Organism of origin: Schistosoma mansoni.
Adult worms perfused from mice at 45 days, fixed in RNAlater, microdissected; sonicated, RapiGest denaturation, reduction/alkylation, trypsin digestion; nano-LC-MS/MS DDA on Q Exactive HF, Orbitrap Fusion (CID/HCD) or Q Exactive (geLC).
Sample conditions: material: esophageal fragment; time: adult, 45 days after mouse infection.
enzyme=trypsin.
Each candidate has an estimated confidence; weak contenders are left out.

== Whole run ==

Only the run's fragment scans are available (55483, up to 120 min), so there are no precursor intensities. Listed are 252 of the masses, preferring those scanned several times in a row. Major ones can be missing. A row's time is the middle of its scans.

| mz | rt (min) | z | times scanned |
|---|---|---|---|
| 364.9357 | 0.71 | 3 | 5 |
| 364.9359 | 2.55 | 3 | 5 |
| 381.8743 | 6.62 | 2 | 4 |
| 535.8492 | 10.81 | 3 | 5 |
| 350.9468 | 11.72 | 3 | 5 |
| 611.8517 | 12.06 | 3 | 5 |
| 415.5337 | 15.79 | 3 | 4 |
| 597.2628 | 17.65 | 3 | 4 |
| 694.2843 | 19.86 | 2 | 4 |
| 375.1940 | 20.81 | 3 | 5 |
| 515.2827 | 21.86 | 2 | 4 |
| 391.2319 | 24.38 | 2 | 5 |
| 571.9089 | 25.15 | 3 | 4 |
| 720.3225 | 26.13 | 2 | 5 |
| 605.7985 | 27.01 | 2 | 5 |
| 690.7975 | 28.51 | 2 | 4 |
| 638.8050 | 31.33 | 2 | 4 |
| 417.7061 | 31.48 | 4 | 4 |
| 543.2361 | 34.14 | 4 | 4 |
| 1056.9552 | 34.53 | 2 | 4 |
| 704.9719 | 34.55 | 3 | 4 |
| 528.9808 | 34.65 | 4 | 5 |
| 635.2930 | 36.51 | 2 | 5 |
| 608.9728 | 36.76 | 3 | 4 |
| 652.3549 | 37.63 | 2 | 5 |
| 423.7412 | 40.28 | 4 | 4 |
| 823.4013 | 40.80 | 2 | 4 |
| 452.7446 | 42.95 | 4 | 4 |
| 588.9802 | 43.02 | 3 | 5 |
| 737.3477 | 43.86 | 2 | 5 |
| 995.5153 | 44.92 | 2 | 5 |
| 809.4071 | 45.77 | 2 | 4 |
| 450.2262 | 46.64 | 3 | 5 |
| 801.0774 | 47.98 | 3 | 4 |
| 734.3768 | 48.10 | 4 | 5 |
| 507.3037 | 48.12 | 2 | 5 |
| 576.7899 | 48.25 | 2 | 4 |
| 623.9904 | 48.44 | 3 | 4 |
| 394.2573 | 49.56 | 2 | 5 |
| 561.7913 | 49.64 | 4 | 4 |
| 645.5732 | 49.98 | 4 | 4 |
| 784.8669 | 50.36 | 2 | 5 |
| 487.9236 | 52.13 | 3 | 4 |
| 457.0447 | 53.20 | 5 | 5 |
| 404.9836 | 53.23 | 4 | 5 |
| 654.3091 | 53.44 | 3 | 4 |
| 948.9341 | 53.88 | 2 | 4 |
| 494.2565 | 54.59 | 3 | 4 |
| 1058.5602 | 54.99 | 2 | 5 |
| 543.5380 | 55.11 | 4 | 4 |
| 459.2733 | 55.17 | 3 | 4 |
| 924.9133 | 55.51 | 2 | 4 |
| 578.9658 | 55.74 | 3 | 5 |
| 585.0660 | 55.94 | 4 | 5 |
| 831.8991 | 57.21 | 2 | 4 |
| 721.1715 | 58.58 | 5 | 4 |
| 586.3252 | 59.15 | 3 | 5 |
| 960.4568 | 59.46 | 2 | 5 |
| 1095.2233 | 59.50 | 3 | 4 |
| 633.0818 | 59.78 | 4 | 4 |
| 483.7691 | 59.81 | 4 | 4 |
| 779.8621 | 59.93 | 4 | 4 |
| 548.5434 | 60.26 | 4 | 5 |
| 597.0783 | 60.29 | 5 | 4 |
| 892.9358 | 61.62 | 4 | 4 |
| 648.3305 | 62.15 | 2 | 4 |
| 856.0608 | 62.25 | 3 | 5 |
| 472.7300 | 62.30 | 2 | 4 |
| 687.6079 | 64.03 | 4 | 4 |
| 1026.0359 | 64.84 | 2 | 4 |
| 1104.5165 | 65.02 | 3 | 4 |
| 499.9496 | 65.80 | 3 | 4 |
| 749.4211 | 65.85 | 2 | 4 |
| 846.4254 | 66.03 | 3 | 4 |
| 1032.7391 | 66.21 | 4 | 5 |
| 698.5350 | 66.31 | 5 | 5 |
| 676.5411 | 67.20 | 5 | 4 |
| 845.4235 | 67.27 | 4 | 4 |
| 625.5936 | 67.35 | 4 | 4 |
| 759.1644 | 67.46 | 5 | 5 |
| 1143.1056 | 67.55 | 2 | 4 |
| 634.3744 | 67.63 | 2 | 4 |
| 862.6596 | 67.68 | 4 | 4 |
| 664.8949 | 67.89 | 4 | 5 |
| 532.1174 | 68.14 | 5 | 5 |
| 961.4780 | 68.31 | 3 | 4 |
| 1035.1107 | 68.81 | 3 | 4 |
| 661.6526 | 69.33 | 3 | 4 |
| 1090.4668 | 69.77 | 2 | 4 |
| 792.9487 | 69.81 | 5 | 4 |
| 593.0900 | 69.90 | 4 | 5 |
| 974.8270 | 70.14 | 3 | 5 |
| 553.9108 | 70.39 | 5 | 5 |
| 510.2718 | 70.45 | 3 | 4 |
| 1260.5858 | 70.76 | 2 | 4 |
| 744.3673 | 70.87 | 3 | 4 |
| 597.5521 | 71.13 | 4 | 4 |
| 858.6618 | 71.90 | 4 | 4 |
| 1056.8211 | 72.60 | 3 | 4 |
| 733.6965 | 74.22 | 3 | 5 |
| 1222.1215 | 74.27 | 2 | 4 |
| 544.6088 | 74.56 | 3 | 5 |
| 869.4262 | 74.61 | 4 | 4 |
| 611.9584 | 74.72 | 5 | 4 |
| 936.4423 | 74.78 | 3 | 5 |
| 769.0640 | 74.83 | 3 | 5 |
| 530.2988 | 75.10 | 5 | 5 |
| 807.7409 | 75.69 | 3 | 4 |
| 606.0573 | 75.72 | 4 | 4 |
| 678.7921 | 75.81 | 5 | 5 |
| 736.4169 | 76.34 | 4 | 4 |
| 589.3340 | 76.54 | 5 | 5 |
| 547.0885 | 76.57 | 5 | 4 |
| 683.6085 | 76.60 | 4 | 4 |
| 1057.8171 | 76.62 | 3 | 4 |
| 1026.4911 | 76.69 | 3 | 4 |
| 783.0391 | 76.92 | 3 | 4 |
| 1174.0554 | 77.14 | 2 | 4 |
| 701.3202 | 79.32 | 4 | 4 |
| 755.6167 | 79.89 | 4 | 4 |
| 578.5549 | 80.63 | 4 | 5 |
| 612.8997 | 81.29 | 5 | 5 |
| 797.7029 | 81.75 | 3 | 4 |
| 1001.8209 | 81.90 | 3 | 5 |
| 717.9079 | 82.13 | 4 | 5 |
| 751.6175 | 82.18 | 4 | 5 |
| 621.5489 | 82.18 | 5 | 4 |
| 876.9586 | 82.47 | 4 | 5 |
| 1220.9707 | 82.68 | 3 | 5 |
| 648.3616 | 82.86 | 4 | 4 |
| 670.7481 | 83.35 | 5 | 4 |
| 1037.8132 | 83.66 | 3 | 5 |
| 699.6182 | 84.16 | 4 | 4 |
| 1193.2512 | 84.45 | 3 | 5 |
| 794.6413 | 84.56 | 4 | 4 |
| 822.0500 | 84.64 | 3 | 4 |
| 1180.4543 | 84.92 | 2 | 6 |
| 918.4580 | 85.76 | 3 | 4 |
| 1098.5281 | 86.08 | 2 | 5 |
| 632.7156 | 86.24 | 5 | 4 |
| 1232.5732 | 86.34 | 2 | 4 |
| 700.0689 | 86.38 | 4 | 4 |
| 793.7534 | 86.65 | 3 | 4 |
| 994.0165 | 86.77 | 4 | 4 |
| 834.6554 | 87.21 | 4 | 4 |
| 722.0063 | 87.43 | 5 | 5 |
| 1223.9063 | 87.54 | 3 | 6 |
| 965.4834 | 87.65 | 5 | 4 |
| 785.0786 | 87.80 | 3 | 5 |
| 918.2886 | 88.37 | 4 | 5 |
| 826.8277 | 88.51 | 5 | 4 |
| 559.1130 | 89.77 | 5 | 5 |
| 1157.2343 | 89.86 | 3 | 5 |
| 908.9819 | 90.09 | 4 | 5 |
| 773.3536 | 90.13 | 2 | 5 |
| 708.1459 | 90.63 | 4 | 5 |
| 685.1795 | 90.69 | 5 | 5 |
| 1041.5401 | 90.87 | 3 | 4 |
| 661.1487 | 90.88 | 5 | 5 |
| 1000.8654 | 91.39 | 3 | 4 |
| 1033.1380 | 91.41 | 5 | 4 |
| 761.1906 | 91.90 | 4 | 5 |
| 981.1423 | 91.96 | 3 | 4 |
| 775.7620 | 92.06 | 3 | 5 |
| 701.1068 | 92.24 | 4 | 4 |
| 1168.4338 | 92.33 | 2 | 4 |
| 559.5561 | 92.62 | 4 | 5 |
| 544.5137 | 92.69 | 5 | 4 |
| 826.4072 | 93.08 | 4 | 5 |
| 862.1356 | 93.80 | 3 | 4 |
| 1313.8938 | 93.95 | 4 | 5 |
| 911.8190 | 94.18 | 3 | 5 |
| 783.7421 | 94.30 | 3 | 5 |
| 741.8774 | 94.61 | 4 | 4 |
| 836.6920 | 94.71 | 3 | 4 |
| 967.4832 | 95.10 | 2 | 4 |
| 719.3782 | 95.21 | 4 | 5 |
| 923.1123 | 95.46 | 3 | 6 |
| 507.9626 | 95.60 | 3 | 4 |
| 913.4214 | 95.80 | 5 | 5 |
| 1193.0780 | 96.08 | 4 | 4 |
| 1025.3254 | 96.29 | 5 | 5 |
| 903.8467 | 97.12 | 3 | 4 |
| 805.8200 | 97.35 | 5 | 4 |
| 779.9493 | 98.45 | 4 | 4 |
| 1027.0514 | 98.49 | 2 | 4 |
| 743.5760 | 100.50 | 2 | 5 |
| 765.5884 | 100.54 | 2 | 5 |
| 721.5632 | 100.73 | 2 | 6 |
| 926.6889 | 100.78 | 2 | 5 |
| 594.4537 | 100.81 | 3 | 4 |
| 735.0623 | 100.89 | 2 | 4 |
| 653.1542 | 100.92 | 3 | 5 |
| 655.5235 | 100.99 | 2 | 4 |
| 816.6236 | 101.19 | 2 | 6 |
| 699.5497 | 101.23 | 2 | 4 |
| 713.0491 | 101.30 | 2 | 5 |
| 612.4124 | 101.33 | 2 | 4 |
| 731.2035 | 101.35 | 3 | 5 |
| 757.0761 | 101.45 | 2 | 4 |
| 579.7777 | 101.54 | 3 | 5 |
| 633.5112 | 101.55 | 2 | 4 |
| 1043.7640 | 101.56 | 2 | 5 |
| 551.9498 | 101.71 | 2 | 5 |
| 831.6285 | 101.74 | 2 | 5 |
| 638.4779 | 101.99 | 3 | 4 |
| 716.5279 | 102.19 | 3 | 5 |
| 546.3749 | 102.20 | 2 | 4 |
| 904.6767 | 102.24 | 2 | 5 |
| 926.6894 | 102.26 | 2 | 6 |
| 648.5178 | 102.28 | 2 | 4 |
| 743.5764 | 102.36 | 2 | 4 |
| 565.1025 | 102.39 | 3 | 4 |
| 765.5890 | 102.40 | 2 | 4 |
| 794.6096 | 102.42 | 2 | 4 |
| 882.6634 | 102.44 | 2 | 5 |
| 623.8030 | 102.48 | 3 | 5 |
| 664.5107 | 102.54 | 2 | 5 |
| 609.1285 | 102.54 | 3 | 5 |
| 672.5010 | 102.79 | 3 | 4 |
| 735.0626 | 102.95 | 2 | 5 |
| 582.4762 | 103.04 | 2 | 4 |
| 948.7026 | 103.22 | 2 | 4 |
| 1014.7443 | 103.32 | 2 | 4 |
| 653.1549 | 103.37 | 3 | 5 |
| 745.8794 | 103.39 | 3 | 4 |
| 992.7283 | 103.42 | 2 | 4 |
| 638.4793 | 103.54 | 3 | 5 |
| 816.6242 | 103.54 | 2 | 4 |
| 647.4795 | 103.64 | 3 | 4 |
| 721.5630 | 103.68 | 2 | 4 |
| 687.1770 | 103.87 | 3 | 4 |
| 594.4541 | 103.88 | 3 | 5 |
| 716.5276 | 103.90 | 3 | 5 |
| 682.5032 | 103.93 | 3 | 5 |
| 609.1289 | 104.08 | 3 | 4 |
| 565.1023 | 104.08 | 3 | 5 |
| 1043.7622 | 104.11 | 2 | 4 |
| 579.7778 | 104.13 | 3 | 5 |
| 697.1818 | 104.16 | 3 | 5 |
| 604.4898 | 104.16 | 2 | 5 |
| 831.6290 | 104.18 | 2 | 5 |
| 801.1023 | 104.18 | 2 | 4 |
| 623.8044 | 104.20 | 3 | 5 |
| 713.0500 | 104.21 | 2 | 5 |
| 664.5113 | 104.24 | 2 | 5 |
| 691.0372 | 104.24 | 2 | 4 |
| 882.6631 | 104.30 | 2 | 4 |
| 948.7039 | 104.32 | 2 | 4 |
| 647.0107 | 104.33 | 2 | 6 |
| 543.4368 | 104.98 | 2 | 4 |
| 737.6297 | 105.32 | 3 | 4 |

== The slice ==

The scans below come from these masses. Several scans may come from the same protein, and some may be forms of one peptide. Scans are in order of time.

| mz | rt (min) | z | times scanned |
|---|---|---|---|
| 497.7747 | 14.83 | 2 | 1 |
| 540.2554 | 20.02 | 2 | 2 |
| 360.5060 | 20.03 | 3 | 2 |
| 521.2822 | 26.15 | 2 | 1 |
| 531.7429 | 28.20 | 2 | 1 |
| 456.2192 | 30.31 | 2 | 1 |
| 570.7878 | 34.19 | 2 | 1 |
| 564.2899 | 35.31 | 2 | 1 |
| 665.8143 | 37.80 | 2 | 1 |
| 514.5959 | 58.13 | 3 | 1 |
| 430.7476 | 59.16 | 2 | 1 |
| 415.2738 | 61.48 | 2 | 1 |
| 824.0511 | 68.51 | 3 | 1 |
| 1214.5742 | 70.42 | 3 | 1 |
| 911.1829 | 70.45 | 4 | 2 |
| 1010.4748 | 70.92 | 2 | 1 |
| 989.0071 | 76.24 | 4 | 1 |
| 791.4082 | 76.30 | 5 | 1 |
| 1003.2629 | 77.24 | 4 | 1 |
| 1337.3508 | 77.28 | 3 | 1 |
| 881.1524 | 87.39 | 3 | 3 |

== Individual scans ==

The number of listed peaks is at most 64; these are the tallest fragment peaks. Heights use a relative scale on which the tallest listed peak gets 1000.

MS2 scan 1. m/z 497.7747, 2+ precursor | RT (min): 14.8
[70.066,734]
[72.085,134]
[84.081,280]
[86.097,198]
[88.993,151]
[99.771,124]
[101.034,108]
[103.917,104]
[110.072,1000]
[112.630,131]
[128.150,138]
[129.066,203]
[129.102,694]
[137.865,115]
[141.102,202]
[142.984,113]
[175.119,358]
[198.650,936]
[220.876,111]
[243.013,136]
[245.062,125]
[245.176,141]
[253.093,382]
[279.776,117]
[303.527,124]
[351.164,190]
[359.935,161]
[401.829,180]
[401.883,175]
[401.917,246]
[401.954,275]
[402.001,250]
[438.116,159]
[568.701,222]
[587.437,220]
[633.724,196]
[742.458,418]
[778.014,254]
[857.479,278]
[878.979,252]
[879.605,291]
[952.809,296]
Top hit: HDALAPSKR (prob. 0.45)
Protein: DMAP-interaction domain-containing protein (A0A5K4F5A0), if the peptide is right
Peaks accounted for:
immonium H	110.072
immonium P	70.066
y7	742.458
b2	253.093
y1	175.119
immonium K-NH3	84.081
y8	857.479
immonium L/I	86.097

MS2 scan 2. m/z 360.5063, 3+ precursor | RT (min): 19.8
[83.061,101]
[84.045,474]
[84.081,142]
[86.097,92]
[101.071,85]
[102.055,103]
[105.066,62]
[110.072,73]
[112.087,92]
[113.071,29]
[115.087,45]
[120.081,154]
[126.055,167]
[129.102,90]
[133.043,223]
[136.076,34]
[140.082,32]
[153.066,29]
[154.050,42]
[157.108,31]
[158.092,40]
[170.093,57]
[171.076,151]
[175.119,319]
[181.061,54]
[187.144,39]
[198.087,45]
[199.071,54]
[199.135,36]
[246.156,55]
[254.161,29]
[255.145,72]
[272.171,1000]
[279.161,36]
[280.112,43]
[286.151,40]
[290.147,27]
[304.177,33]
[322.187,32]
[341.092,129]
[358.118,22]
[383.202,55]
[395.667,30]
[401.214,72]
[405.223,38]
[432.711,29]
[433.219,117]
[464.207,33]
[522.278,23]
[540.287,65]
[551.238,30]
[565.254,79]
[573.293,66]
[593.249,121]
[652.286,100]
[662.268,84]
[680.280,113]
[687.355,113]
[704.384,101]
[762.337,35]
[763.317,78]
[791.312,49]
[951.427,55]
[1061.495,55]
Top hit: QSC[Carbamidomethyl]FREPR (prob. 0.99)
Protein: Small ribosomal subunit protein uS2 (A0A3Q0KTS6)
Peaks accounted for:
y2	272.171
immonium E-H2O	84.045
y1	175.119
immonium C(cam)	133.043
immonium F	120.081
internal C[Carbamidomethyl]FRE	593.249
internal FRE	433.219
y5-NH3	687.355
immonium E	102.055
y5	704.384
immonium R-NH3	112.087
a1	101.071
b5-NH3	662.268
y2-NH3	255.145
y3	401.214
y4-NH3	540.287
y3-H2O	383.202
b2-NH3	199.071
b6-NH3	791.312
b2-H2O	198.087
internal RE	286.151
y1-NH3	158.092
y4^2+	279.161
internal C[Carbamidomethyl]FR	464.207
internal FR	304.177
y1-H2O	157.108
internal SC[Carbamidomethyl]FR	551.238
b6-H2O^2+	395.667
y2-H2O	254.161
y6^2+	432.711
b3-H2O	358.118

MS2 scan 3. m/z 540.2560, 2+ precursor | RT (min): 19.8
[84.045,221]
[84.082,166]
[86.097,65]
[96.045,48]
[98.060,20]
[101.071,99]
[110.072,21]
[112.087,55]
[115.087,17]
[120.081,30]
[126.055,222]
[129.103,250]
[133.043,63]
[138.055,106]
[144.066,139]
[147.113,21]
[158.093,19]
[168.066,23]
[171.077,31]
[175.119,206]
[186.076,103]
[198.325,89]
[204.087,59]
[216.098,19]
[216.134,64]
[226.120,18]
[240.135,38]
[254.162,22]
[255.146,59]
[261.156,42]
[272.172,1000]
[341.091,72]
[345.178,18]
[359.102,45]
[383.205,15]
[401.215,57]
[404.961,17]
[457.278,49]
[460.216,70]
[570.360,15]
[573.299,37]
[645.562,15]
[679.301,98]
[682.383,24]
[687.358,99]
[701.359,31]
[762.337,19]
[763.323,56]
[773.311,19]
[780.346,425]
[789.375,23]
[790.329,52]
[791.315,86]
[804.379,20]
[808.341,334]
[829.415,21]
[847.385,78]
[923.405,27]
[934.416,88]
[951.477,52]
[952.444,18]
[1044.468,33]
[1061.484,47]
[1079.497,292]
The same neutral mass as scan 2, in a different charge state and at about the same time. Shared peaks include that scan's y1, y2 and y3.
Top hit: QSC[Carbamidomethyl]FREPR (prob. 0.99)
Protein: Small ribosomal subunit protein uS2 (A0A3Q0KTS6)
Peaks accounted for:
y2	272.172
a6	780.346
b6	808.341
immonium E-H2O	84.045
y1	175.119
y5-NH3	687.358
a1	101.071
b5	679.301
y7-NH3	934.416
b6-NH3	791.315
y6-NH3	847.385
immonium C(cam)	133.043
y2-NH3	255.146
y3	401.215
immonium R-NH3	112.087
b6-H2O	790.329
b3-NH3	359.102
immonium F	120.081
y2-H2O	254.162
b2	216.098
y1-NH3	158.093
y3-H2O	383.205

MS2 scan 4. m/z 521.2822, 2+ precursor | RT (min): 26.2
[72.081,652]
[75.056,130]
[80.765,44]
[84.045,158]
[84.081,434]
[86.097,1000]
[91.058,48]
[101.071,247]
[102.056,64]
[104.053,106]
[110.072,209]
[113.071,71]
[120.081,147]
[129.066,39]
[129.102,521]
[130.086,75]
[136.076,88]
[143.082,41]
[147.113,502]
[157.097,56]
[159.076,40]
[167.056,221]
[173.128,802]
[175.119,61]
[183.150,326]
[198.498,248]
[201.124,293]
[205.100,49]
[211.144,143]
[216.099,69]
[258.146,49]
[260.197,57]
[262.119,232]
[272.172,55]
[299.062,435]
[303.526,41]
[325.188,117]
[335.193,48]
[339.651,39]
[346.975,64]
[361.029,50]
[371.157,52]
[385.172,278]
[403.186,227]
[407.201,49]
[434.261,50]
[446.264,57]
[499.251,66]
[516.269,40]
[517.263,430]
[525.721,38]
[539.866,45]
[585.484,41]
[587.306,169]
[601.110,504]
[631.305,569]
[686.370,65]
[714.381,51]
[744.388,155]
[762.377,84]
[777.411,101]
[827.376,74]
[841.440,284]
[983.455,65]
Top hit: TVPINPSGEK (prob. 0.99)
Protein: DMAP-interaction domain-containing protein (A0A5K4F5A0)
Peaks accounted for:
immonium L/I	86.097
a2	173.128
immonium V	72.081
y6	631.305
y1-H2O	129.102
y1	147.113
immonium K-NH3	84.081
y5	517.263
internal PI-CO	183.150
b2	201.124
y8	841.440
y4-NH3	403.186
immonium E-H2O	84.045
y7	744.388
internal PI	211.144
internal PIN	325.188
y1-NH3	130.086
y5-H2O	499.251
immonium E	102.056
internal PSGE	371.157
y2-H2O	258.146

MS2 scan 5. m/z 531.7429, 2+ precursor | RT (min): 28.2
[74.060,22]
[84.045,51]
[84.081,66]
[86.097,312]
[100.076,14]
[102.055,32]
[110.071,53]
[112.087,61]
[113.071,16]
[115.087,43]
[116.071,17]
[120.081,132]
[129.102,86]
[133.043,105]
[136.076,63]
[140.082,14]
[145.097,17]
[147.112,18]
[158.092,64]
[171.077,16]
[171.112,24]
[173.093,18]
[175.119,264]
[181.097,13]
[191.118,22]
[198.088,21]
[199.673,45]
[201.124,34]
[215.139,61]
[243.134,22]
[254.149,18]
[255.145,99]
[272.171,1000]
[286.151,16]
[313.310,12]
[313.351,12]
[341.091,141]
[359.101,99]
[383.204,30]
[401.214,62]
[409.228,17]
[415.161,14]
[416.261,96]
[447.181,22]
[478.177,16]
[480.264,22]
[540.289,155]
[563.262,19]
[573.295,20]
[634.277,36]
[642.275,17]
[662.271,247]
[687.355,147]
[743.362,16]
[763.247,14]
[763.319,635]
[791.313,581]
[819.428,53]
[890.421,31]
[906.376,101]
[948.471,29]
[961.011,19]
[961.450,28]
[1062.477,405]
Compared with scan 2, the neutral mass is about 17.03 Da lighter. Recurring here: scan 2's y1, y2 and y3.
Top hit: [Gln->pyro-Glu]-QSC[Carbamidomethyl]FREPR (prob. 0.99)
Protein: Small ribosomal subunit protein uS2 (A0A3Q0KTS6)
Peaks accounted for:
y2	272.171
a6	763.319
b6	791.313
precursor	1062.477
y1	175.119
b5	662.271
y4-NH3	540.289
y5-NH3	687.355
b3-H2O	341.091
immonium F	120.081
immonium C(cam)	133.043
b3	359.101
y2-NH3	255.145
y1-NH3	158.092
y3	401.214
immonium R-NH3	112.087
a1	84.045
a5	634.277
immonium E	102.055
y3-H2O	383.204
a2	171.077
internal RE	286.151

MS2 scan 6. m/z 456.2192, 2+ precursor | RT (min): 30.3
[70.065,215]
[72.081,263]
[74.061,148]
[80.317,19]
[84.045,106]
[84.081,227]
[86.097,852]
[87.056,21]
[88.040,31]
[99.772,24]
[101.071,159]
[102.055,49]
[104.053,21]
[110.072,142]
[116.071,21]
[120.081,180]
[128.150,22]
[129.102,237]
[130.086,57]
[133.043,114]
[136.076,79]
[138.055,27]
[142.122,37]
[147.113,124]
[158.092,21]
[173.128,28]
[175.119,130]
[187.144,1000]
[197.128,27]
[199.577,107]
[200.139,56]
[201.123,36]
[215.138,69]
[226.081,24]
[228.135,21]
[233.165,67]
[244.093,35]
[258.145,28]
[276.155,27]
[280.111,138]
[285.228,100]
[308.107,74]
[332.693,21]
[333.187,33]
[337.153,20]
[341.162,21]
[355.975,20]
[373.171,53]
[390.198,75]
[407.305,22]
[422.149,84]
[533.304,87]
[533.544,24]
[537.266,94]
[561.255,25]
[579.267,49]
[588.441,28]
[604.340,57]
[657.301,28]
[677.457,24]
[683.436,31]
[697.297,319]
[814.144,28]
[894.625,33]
Top hit: TLC[Carbamidomethyl]FNEK (prob. 0.99)
Protein: Rab6, putative (A0A3Q0KTX8)
Peaks accounted for:
a2	187.144
immonium L/I	86.097
y5	697.297
y1-H2O	129.102
immonium K-NH3	84.081
immonium F	120.081
a1	74.061
internal C[Carbamidomethyl]F-CO	280.111
y1	147.113
immonium C(cam)	133.043
immonium E-H2O	84.045
y4	537.266
internal C[Carbamidomethyl]FN	422.149
y3	390.198
internal C[Carbamidomethyl]F	308.107
b2	215.138
y1-NH3	130.086
y3-NH3	373.171
immonium E	102.055
internal NE	244.093
y2-H2O	258.145
y2	276.155
b2-H2O	197.128
internal NE-H2O	226.081
immonium N	87.056

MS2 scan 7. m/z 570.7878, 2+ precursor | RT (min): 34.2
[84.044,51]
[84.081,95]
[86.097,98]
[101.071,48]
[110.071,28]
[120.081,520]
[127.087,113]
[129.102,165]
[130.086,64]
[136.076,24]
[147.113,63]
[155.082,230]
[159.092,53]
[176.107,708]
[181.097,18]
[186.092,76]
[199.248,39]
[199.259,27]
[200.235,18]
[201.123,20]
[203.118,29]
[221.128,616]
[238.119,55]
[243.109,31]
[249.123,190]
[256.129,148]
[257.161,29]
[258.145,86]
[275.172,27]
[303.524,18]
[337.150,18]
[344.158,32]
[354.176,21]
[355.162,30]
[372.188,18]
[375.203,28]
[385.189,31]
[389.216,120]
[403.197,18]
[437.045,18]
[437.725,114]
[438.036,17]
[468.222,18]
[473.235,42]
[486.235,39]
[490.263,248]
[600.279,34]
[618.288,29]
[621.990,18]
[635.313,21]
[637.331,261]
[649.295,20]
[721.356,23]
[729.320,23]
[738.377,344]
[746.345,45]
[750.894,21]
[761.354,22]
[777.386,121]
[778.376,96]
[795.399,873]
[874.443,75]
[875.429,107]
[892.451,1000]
Top hit: FTPGTFTNQK (prob. 0.99)
Protein: Small ribosomal subunit protein uS2 (A0A3Q0KTS6)
Peaks accounted for:
y8	892.451
y7	795.399
a2	221.128
immonium F	120.081
y6	738.377
y5	637.331
y4	490.263
internal PG	155.082
b2	249.123
y1-H2O	129.102
internal TPG	256.129
y7-H2O	777.386
y3	389.216
y8-H2O^2+	437.725
internal PG-CO	127.087
y8-NH3	875.429
y7-NH3	778.376
immonium K-NH3	84.081
y2-NH3	258.145
y8-H2O	874.443
y1-NH3	130.086
y1	147.113
internal TPG-H2O	238.119
immonium Q-NH3	84.044
immonium Q	101.071
y4-NH3	473.235
b5-H2O	486.235
internal TNQ	344.158
b4-H2O	385.189
internal NQ	243.109
y2-H2O	257.161
internal PGTFTN	618.288
a4	375.203
y2	275.172
y6-NH3	721.356
y3-NH3	372.188
b4	403.197

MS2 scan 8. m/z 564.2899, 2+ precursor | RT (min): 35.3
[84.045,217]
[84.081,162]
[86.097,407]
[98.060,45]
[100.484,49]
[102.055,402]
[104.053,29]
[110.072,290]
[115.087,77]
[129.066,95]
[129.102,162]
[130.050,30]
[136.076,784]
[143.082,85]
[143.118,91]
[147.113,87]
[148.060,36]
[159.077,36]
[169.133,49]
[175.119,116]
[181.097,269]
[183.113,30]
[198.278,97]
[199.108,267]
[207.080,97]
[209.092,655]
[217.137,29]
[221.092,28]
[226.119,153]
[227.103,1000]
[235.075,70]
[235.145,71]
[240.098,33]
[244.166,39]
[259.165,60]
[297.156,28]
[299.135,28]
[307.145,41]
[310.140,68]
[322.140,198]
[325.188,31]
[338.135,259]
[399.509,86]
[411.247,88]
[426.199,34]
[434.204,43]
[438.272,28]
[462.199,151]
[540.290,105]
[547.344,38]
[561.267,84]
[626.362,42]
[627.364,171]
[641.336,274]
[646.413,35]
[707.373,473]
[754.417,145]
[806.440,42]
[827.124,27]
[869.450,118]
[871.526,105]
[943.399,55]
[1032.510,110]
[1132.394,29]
Top hit: TGYVPSNYVK (prob. 0.90)
Protein: Putative dreadlocks/dock (G4VBX5)
Peaks accounted for:
immonium Y	136.076
y6	707.373
b3	322.140
y1-H2O	129.102
immonium K-NH3	84.081
y1	147.113
y7	806.440
b2	159.077

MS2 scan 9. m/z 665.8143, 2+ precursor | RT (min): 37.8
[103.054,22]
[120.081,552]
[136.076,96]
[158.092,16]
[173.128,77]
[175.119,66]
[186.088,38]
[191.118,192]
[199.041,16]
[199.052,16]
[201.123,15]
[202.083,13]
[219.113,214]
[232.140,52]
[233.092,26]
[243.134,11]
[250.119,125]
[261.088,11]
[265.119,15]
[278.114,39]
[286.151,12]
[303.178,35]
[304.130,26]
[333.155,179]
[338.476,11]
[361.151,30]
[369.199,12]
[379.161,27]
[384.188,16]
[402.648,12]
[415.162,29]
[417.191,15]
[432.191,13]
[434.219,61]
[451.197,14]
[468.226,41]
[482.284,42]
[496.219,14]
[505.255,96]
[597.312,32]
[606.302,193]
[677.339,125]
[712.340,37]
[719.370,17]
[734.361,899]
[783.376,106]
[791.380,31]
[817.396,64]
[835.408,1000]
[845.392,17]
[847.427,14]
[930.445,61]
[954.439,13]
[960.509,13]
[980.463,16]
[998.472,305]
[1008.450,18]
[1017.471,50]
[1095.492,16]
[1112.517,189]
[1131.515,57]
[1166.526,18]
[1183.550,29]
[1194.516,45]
Top hit: FANYTGATAMAGR (prob. 0.99)
Protein: Small ribosomal subunit protein uS2 (A0A3Q0KTS6)
Peaks accounted for:
y9	835.408
y8	734.361
immonium F	120.081
y10	998.472
b2	219.113
y6	606.302
a2	191.118
y11	1112.517
b3	333.155
internal NY-CO	250.119
y7	677.339
immonium Y	136.076
y5	505.255
y1	175.119
y9-H2O	817.396
y4	434.219
y2	232.140
a4	468.226
internal NY	278.114
internal AN	186.088
y3	303.178
internal NYT-H2O	361.151
y12	1183.550
internal NYT	379.161
internal TAM	304.130
y12-NH3	1166.526
y10-H2O	980.463
y11-NH3	1095.492
y1-NH3	158.092
internal YT	265.119
y4-NH3	417.191
b4	496.219
y3-NH3	286.151

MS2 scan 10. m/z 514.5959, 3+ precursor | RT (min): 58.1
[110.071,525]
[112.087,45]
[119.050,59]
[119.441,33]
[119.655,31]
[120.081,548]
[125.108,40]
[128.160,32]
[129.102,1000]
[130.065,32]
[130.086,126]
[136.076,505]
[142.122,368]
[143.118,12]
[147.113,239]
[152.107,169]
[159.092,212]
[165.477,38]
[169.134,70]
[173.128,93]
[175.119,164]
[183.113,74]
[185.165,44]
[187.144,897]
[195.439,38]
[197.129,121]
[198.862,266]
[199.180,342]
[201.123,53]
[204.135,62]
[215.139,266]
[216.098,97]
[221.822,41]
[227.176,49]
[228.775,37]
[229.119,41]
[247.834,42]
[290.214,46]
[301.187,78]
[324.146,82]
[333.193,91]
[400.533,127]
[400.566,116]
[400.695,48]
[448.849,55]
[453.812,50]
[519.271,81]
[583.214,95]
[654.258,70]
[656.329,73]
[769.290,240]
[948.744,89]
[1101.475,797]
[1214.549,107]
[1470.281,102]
Top hit: LTLIDDSQHWWK (prob. 0.99)
Protein: Putative dreadlocks/dock (G4VBX5)
Peaks accounted for:
y1-H2O	129.102
a2	187.144
y8	1101.475
immonium H	110.071
b2	215.139
y1	147.113
immonium W	159.092
y1-NH3	130.086
b2-H2O	197.129
y9	1214.549
y2	333.193
y3	519.271
y4	656.329

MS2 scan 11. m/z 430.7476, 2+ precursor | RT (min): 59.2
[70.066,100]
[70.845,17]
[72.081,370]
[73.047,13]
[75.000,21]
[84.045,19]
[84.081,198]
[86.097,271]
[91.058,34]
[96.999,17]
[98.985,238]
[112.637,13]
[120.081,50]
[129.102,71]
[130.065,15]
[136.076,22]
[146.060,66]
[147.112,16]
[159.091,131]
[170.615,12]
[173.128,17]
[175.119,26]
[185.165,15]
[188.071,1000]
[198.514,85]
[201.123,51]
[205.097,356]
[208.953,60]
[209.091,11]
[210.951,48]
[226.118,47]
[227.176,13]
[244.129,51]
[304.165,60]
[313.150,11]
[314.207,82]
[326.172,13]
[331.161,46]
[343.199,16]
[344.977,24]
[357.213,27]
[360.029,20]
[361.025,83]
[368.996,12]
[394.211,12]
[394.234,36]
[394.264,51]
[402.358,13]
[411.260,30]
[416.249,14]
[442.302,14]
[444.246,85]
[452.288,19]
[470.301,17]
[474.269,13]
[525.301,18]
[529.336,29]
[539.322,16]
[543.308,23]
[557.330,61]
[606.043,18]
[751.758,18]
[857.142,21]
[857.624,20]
Top hit: DKVTLER (prob. 0.55)
Protein: Pol (O18521), if the peptide is right
Peaks accounted for:
immonium V	72.081
immonium L/I	86.097
immonium K-NH3	84.081
b4	444.246
internal VTL	314.207
b5	557.330
y2	304.165
b2	244.129
b2-H2O	226.118
a5	529.336
y1	175.119
immonium E-H2O	84.045
b3	343.199
b5-H2O	539.322
internal KVTL	442.302
a4	416.249
b3-NH3	326.172

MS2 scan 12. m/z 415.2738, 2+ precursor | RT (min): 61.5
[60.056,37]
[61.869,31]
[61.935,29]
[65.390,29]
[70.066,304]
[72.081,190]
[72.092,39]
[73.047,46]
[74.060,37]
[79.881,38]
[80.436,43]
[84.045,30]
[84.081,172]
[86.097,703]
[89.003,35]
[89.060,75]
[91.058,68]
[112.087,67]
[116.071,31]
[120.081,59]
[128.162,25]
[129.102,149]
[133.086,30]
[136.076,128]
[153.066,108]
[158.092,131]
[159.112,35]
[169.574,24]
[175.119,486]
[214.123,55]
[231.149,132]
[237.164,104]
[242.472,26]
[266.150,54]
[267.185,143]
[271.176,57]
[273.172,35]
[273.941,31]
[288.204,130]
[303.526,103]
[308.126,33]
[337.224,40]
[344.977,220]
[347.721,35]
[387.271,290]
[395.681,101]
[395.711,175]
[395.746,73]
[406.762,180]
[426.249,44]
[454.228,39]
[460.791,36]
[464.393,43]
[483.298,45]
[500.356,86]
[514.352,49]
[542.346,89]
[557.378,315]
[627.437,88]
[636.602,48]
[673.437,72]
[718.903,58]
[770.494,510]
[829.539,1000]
Top hit: none found

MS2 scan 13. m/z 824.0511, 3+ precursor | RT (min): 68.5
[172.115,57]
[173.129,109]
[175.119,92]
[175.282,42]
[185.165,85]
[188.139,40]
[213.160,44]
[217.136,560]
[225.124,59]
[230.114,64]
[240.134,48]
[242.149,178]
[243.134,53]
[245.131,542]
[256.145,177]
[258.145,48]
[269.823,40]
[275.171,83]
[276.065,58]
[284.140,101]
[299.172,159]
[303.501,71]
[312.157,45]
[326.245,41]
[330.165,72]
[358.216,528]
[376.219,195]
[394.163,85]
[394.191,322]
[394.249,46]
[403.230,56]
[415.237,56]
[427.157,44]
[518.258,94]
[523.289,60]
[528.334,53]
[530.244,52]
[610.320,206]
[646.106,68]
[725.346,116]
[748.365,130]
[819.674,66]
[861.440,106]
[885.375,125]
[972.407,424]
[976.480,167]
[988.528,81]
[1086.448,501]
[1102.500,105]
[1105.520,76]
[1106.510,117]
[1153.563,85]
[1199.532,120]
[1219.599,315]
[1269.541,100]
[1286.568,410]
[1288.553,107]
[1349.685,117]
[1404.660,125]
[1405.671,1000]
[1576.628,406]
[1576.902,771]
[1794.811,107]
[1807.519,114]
Top hit: MLLVADGSNPWSLNSC[Carbamidomethyl]DSFTQK (prob. 0.99)
Protein: DMAP-interaction domain-containing protein (A0A5K4F5A0)
Peaks accounted for:
a2	217.136
b2	245.131
b3	358.216
y9	1086.448
y8	972.407
y11	1286.568
y5	610.320
y3	376.219
y7	885.375
y10	1199.532
y6	725.346
y11-NH3	1269.541
y2	275.171
y4	523.289
y2-NH3	258.145
internal LLV	326.245
Apparently also in the isolation window: LQGELEDLMVDVER, 2+, precursor 823.41. Ions: y1 175.119, b2 242.149, b3 299.172, y3 403.230, y4 518.258, y6 748.365, y8 976.480, y9 1105.520, y12 1404.660

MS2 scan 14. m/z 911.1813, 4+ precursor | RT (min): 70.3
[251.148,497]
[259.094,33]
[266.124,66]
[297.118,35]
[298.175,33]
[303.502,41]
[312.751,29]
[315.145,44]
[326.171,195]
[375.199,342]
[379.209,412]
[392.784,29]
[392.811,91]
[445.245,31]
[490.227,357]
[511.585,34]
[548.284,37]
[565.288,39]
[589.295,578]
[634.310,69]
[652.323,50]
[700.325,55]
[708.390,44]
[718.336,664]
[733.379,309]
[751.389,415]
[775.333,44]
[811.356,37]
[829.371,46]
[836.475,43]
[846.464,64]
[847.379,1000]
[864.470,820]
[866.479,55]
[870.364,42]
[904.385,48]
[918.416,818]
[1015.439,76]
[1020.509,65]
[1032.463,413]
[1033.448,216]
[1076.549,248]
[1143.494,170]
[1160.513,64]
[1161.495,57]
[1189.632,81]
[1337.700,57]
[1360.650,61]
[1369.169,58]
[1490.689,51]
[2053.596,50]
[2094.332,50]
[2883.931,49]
Top hit: LHQWSVLPDLFLYRDPNEEEQNAEEVDEAR (prob. 0.99)
Protein: Small ribosomal subunit protein uS2 (A0A3Q0KTS6)
Peaks accounted for:
y7	847.379
b7	864.470
y8	918.416
y6	718.336
y5	589.295
b2	251.148
b6	751.389
y9	1032.463
b3	379.209
y4	490.227
y3	375.199
b6-H2O	733.379
b9	1076.549
internal LPD	326.171
y10-NH3	1143.494
b10	1189.632
y17^2+	1015.439
b5-H2O	634.310
internal HQ	266.124
y10	1160.513
b7-H2O	846.464
y6-H2O	700.325
b5	652.323
y7-H2O	829.371
internal QW	315.145
a7	836.475
b4	565.288
internal LYRD	548.284
internal EE	259.094

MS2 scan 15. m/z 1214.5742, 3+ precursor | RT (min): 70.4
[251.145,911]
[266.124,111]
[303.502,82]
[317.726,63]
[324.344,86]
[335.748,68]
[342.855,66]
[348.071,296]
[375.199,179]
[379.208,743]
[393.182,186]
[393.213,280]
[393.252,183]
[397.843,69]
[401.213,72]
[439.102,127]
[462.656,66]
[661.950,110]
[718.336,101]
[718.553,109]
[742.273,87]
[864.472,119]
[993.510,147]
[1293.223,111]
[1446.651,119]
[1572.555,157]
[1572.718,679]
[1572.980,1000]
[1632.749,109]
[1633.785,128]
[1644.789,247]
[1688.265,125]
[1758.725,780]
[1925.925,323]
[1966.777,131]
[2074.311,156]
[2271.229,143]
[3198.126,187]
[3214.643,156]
Same neutral mass as scan 14, at another charge and at about the same time. Recurring here: scan 14's b3, b7, y3 and y6.
Top hit: LHQWSVLPDLFLYRDPNEEEQNAEEVDEAR (prob. 0.60)
Protein: Small ribosomal subunit protein uS2 (A0A3Q0KTS6), if the peptide is right
Peaks accounted for:
y15	1758.725
b3	379.208
y3	375.199
b7	864.472
y6	718.336

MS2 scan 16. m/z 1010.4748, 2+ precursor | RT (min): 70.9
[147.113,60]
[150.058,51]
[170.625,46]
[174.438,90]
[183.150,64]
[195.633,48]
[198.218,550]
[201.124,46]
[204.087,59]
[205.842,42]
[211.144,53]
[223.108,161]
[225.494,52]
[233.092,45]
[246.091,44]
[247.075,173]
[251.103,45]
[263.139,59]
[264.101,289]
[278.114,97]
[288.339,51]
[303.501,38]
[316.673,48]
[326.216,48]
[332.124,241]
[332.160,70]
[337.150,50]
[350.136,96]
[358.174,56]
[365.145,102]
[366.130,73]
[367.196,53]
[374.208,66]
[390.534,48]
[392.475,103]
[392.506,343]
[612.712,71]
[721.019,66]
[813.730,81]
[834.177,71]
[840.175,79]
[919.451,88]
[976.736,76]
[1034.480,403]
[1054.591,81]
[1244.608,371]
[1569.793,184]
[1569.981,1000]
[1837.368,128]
Top hit: DSFVNDKLDPIYVSYNM (prob. 0.90)
Protein: DMAP-interaction domain-containing protein (A0A5K4F5A0)
Peaks accounted for:
b9	1034.480
b11	1244.608
y2	264.101
b3-H2O	332.124
y2-NH3	247.075
internal SYN	365.145
b3	350.136
b8	919.451
internal PIY	374.208
internal NDK	358.174
y1	150.058
y2-H2O	246.091

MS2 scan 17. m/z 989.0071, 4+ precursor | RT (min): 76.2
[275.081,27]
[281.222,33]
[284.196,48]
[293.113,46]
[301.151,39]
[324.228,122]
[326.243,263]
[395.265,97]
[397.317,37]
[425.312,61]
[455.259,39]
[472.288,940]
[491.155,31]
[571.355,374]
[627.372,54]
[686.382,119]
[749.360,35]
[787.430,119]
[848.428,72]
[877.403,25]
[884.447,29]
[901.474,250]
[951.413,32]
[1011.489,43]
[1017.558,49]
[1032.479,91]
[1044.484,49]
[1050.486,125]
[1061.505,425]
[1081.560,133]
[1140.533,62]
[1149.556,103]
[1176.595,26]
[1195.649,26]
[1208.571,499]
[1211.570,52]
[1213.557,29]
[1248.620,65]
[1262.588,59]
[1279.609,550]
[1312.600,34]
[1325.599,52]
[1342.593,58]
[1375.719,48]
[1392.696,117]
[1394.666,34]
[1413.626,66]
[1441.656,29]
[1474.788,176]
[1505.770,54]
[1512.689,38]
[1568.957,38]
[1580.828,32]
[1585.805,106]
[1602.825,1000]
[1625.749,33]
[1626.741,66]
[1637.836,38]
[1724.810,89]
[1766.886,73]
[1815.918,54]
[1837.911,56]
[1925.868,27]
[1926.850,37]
Top hit: LLVVSDPLSDHQAVYEANSVNVPLIAFC[Carbamidomethyl]NTDVPLSR (prob. 0.99)
Protein: Small ribosomal subunit protein uS2 (A0A3Q0KTS6)
Peaks accounted for:
y14	1602.825
y4	472.288
y11	1279.609
y10	1208.571
y9	1061.505
y5	571.355
b3	326.243
y8	901.474
b14	1474.788
internal PLI	324.228
y7	787.430
y6	686.382
y12	1392.696
y14-NH3	1585.805
internal PLIA	395.265
b16	1766.886
b4	425.312
y11-NH3	1262.588
b6	627.372
y13	1505.770
y9-NH3	1044.484
b13	1375.719
internal YE	293.113
b19-NH3^2+	1011.489
y4-NH3	455.259
internal NSV	301.151
a4	397.317
internal C[Carbamidomethyl]NTD	491.155
y8-NH3	884.447
internal C[Carbamidomethyl]N	275.081

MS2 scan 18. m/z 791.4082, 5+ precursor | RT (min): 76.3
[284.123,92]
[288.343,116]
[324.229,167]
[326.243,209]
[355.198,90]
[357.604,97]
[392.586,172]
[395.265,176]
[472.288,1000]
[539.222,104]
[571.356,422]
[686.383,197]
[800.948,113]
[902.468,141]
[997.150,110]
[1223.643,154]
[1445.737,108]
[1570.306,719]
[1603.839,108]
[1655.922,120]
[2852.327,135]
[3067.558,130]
The same neutral mass as scan 17, in a different charge state and at about the same time. Shared peaks include that scan's b3, y4, y5 and y6.
Top hit: LLVVSDPLSDHQAVYEANSVNVPLIAFC[Carbamidomethyl]NTDVPLSR (prob. 0.60)
Protein: Small ribosomal subunit protein uS2 (A0A3Q0KTS6), if the peptide is right
Peaks accounted for:
y4	472.288
y5	571.356
b3	326.243
y6	686.383
internal PLIA	395.265
internal PLI	324.229

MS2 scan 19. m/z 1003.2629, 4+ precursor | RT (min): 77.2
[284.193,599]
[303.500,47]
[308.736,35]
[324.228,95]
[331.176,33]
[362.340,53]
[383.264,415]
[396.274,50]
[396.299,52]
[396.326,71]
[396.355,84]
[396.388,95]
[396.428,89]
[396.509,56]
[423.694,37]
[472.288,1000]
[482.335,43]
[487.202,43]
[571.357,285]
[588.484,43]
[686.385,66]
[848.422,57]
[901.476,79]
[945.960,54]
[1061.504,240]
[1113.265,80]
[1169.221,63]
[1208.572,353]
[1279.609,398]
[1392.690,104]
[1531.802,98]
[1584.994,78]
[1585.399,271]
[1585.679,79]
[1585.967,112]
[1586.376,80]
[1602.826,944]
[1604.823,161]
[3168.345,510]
Top hit: [Carbamidomethyl]-LLVVSDPLSDHQAVYEANSVNVPLIAFC[Carbamidomethyl]NTDVPLSR (prob. 0.40)
Protein: Small ribosomal subunit protein uS2 (A0A3Q0KTS6), if the peptide is right
Peaks accounted for:
y4	472.288
y14	1602.826
b2	284.193
b3	383.264
y11	1279.609
y10	1208.572
y5	571.357
y9	1061.504
y12	1392.690
b14	1531.802
internal PLI	324.228
y8	901.476
y6	686.385
b4	482.335

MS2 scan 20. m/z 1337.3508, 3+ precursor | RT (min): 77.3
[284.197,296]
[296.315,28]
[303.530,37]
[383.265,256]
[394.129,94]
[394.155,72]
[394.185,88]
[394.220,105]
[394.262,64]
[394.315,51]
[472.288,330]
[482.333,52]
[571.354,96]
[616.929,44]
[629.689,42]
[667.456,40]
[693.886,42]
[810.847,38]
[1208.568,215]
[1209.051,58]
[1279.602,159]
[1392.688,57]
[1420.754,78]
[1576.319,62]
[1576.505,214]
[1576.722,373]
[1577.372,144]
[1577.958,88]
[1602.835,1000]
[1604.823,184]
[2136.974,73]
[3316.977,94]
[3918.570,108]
Top hit: [Carbamidomethyl]-LLVVSDPLSDHQAVYEANSVNVPLIAFC[Carbamidomethyl]NTDVPLSR (prob. 0.40)
Protein: Small ribosomal subunit protein uS2 (A0A3Q0KTS6), if the peptide is right
Peaks accounted for:
y14	1602.835
y4	472.288
b2	284.197
b3	383.265
y10	1208.568
y11	1279.602
y7^2+	394.220
y5	571.354
y12	1392.688
b4	482.333

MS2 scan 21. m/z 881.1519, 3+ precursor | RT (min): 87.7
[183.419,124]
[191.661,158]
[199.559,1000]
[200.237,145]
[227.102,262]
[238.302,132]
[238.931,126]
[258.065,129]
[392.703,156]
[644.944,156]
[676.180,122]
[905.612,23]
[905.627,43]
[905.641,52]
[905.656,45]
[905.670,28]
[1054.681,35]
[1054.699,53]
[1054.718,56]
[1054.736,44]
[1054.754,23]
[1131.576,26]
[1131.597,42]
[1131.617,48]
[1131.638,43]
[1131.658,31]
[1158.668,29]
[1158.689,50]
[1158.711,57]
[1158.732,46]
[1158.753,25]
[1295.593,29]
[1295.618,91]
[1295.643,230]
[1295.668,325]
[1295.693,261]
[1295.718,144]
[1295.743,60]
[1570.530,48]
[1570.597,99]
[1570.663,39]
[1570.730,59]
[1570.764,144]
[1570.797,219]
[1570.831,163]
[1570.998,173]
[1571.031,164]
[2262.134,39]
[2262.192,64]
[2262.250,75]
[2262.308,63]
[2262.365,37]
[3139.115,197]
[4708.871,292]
Top hit: unassigned

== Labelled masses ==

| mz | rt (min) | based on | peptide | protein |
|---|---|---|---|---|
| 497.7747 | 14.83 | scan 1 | HDALAPSKR (only a guess) | DMAP-interaction domain-containing protein (A0A5K4F5A0), if the peptide is right |
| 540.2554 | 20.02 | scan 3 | QSC[Carbamidomethyl]FREPR | Small ribosomal subunit protein uS2 (A0A3Q0KTS6) |
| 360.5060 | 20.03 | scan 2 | QSC[Carbamidomethyl]FREPR | Small ribosomal subunit protein uS2 (A0A3Q0KTS6) |
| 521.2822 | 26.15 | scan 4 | TVPINPSGEK | DMAP-interaction domain-containing protein (A0A5K4F5A0) |
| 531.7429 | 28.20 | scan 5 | [Gln->pyro-Glu]-QSC[Carbamidomethyl]FREPR | Small ribosomal subunit protein uS2 (A0A3Q0KTS6) |
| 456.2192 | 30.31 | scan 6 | TLC[Carbamidomethyl]FNEK | Rab6, putative (A0A3Q0KTX8) |
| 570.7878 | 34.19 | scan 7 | FTPGTFTNQK | Small ribosomal subunit protein uS2 (A0A3Q0KTS6) |
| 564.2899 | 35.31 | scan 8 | TGYVPSNYVK | Putative dreadlocks/dock (G4VBX5) |
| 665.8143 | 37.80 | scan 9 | FANYTGATAMAGR | Small ribosomal subunit protein uS2 (A0A3Q0KTS6) |
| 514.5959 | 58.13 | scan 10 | LTLIDDSQHWWK | Putative dreadlocks/dock (G4VBX5) |
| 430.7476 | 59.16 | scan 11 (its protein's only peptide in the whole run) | DKVTLER (uncertain) | Pol (O18521), if the peptide is right (rests on one peptide) |
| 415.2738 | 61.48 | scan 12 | unlabelled | - |
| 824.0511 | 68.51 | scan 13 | MLLVADGSNPWSLNSC[Carbamidomethyl]DSFTQK | DMAP-interaction domain-containing protein (A0A5K4F5A0) |
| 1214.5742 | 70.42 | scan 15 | LHQWSVLPDLFLYRDPNEEEQNAEEVDEAR (uncertain) | Small ribosomal subunit protein uS2 (A0A3Q0KTS6), if the peptide is right |
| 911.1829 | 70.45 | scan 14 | LHQWSVLPDLFLYRDPNEEEQNAEEVDEAR | Small ribosomal subunit protein uS2 (A0A3Q0KTS6) |
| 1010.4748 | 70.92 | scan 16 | DSFVNDKLDPIYVSYNM | DMAP-interaction domain-containing protein (A0A5K4F5A0) |
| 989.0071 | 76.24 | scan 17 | LLVVSDPLSDHQAVYEANSVNVPLIAFC[Carbamidomethyl]NTDVPLSR | Small ribosomal subunit protein uS2 (A0A3Q0KTS6) |
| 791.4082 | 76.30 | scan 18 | LLVVSDPLSDHQAVYEANSVNVPLIAFC[Carbamidomethyl]NTDVPLSR (uncertain) | Small ribosomal subunit protein uS2 (A0A3Q0KTS6), if the peptide is right |
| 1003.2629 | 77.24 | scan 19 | [Carbamidomethyl]-LLVVSDPLSDHQAVYEANSVNVPLIAFC[Carbamidomethyl]NTDVPLSR (only a guess) | Small ribosomal subunit protein uS2 (A0A3Q0KTS6), if the peptide is right |
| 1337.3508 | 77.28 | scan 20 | [Carbamidomethyl]-LLVVSDPLSDHQAVYEANSVNVPLIAFC[Carbamidomethyl]NTDVPLSR (only a guess) | Small ribosomal subunit protein uS2 (A0A3Q0KTS6), if the peptide is right |
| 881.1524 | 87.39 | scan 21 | unlabelled | - |

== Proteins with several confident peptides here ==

- Scans 2, 3, 5, 7, 9, 14 and 17: 5 peptides of Small ribosomal subunit protein uS2 (A0A3Q0KTS6). These scans cover residues 90-156 and 192-221 of its 279 residues. Scans 15, 18, 19 and 20 may belong here too.
- Scans 4, 13 and 16: 3 peptides of DMAP-interaction domain-containing protein (A0A5K4F5A0). These scans cover residues 811-832, 1842-1851 and 1858-1874 of its 1874 residues. Scan 1 may belong here too.
- Scans 8 and 10: 2 peptides of Putative dreadlocks/dock (G4VBX5). These scans cover residues 32-43 and 51-60 of its 692 residues.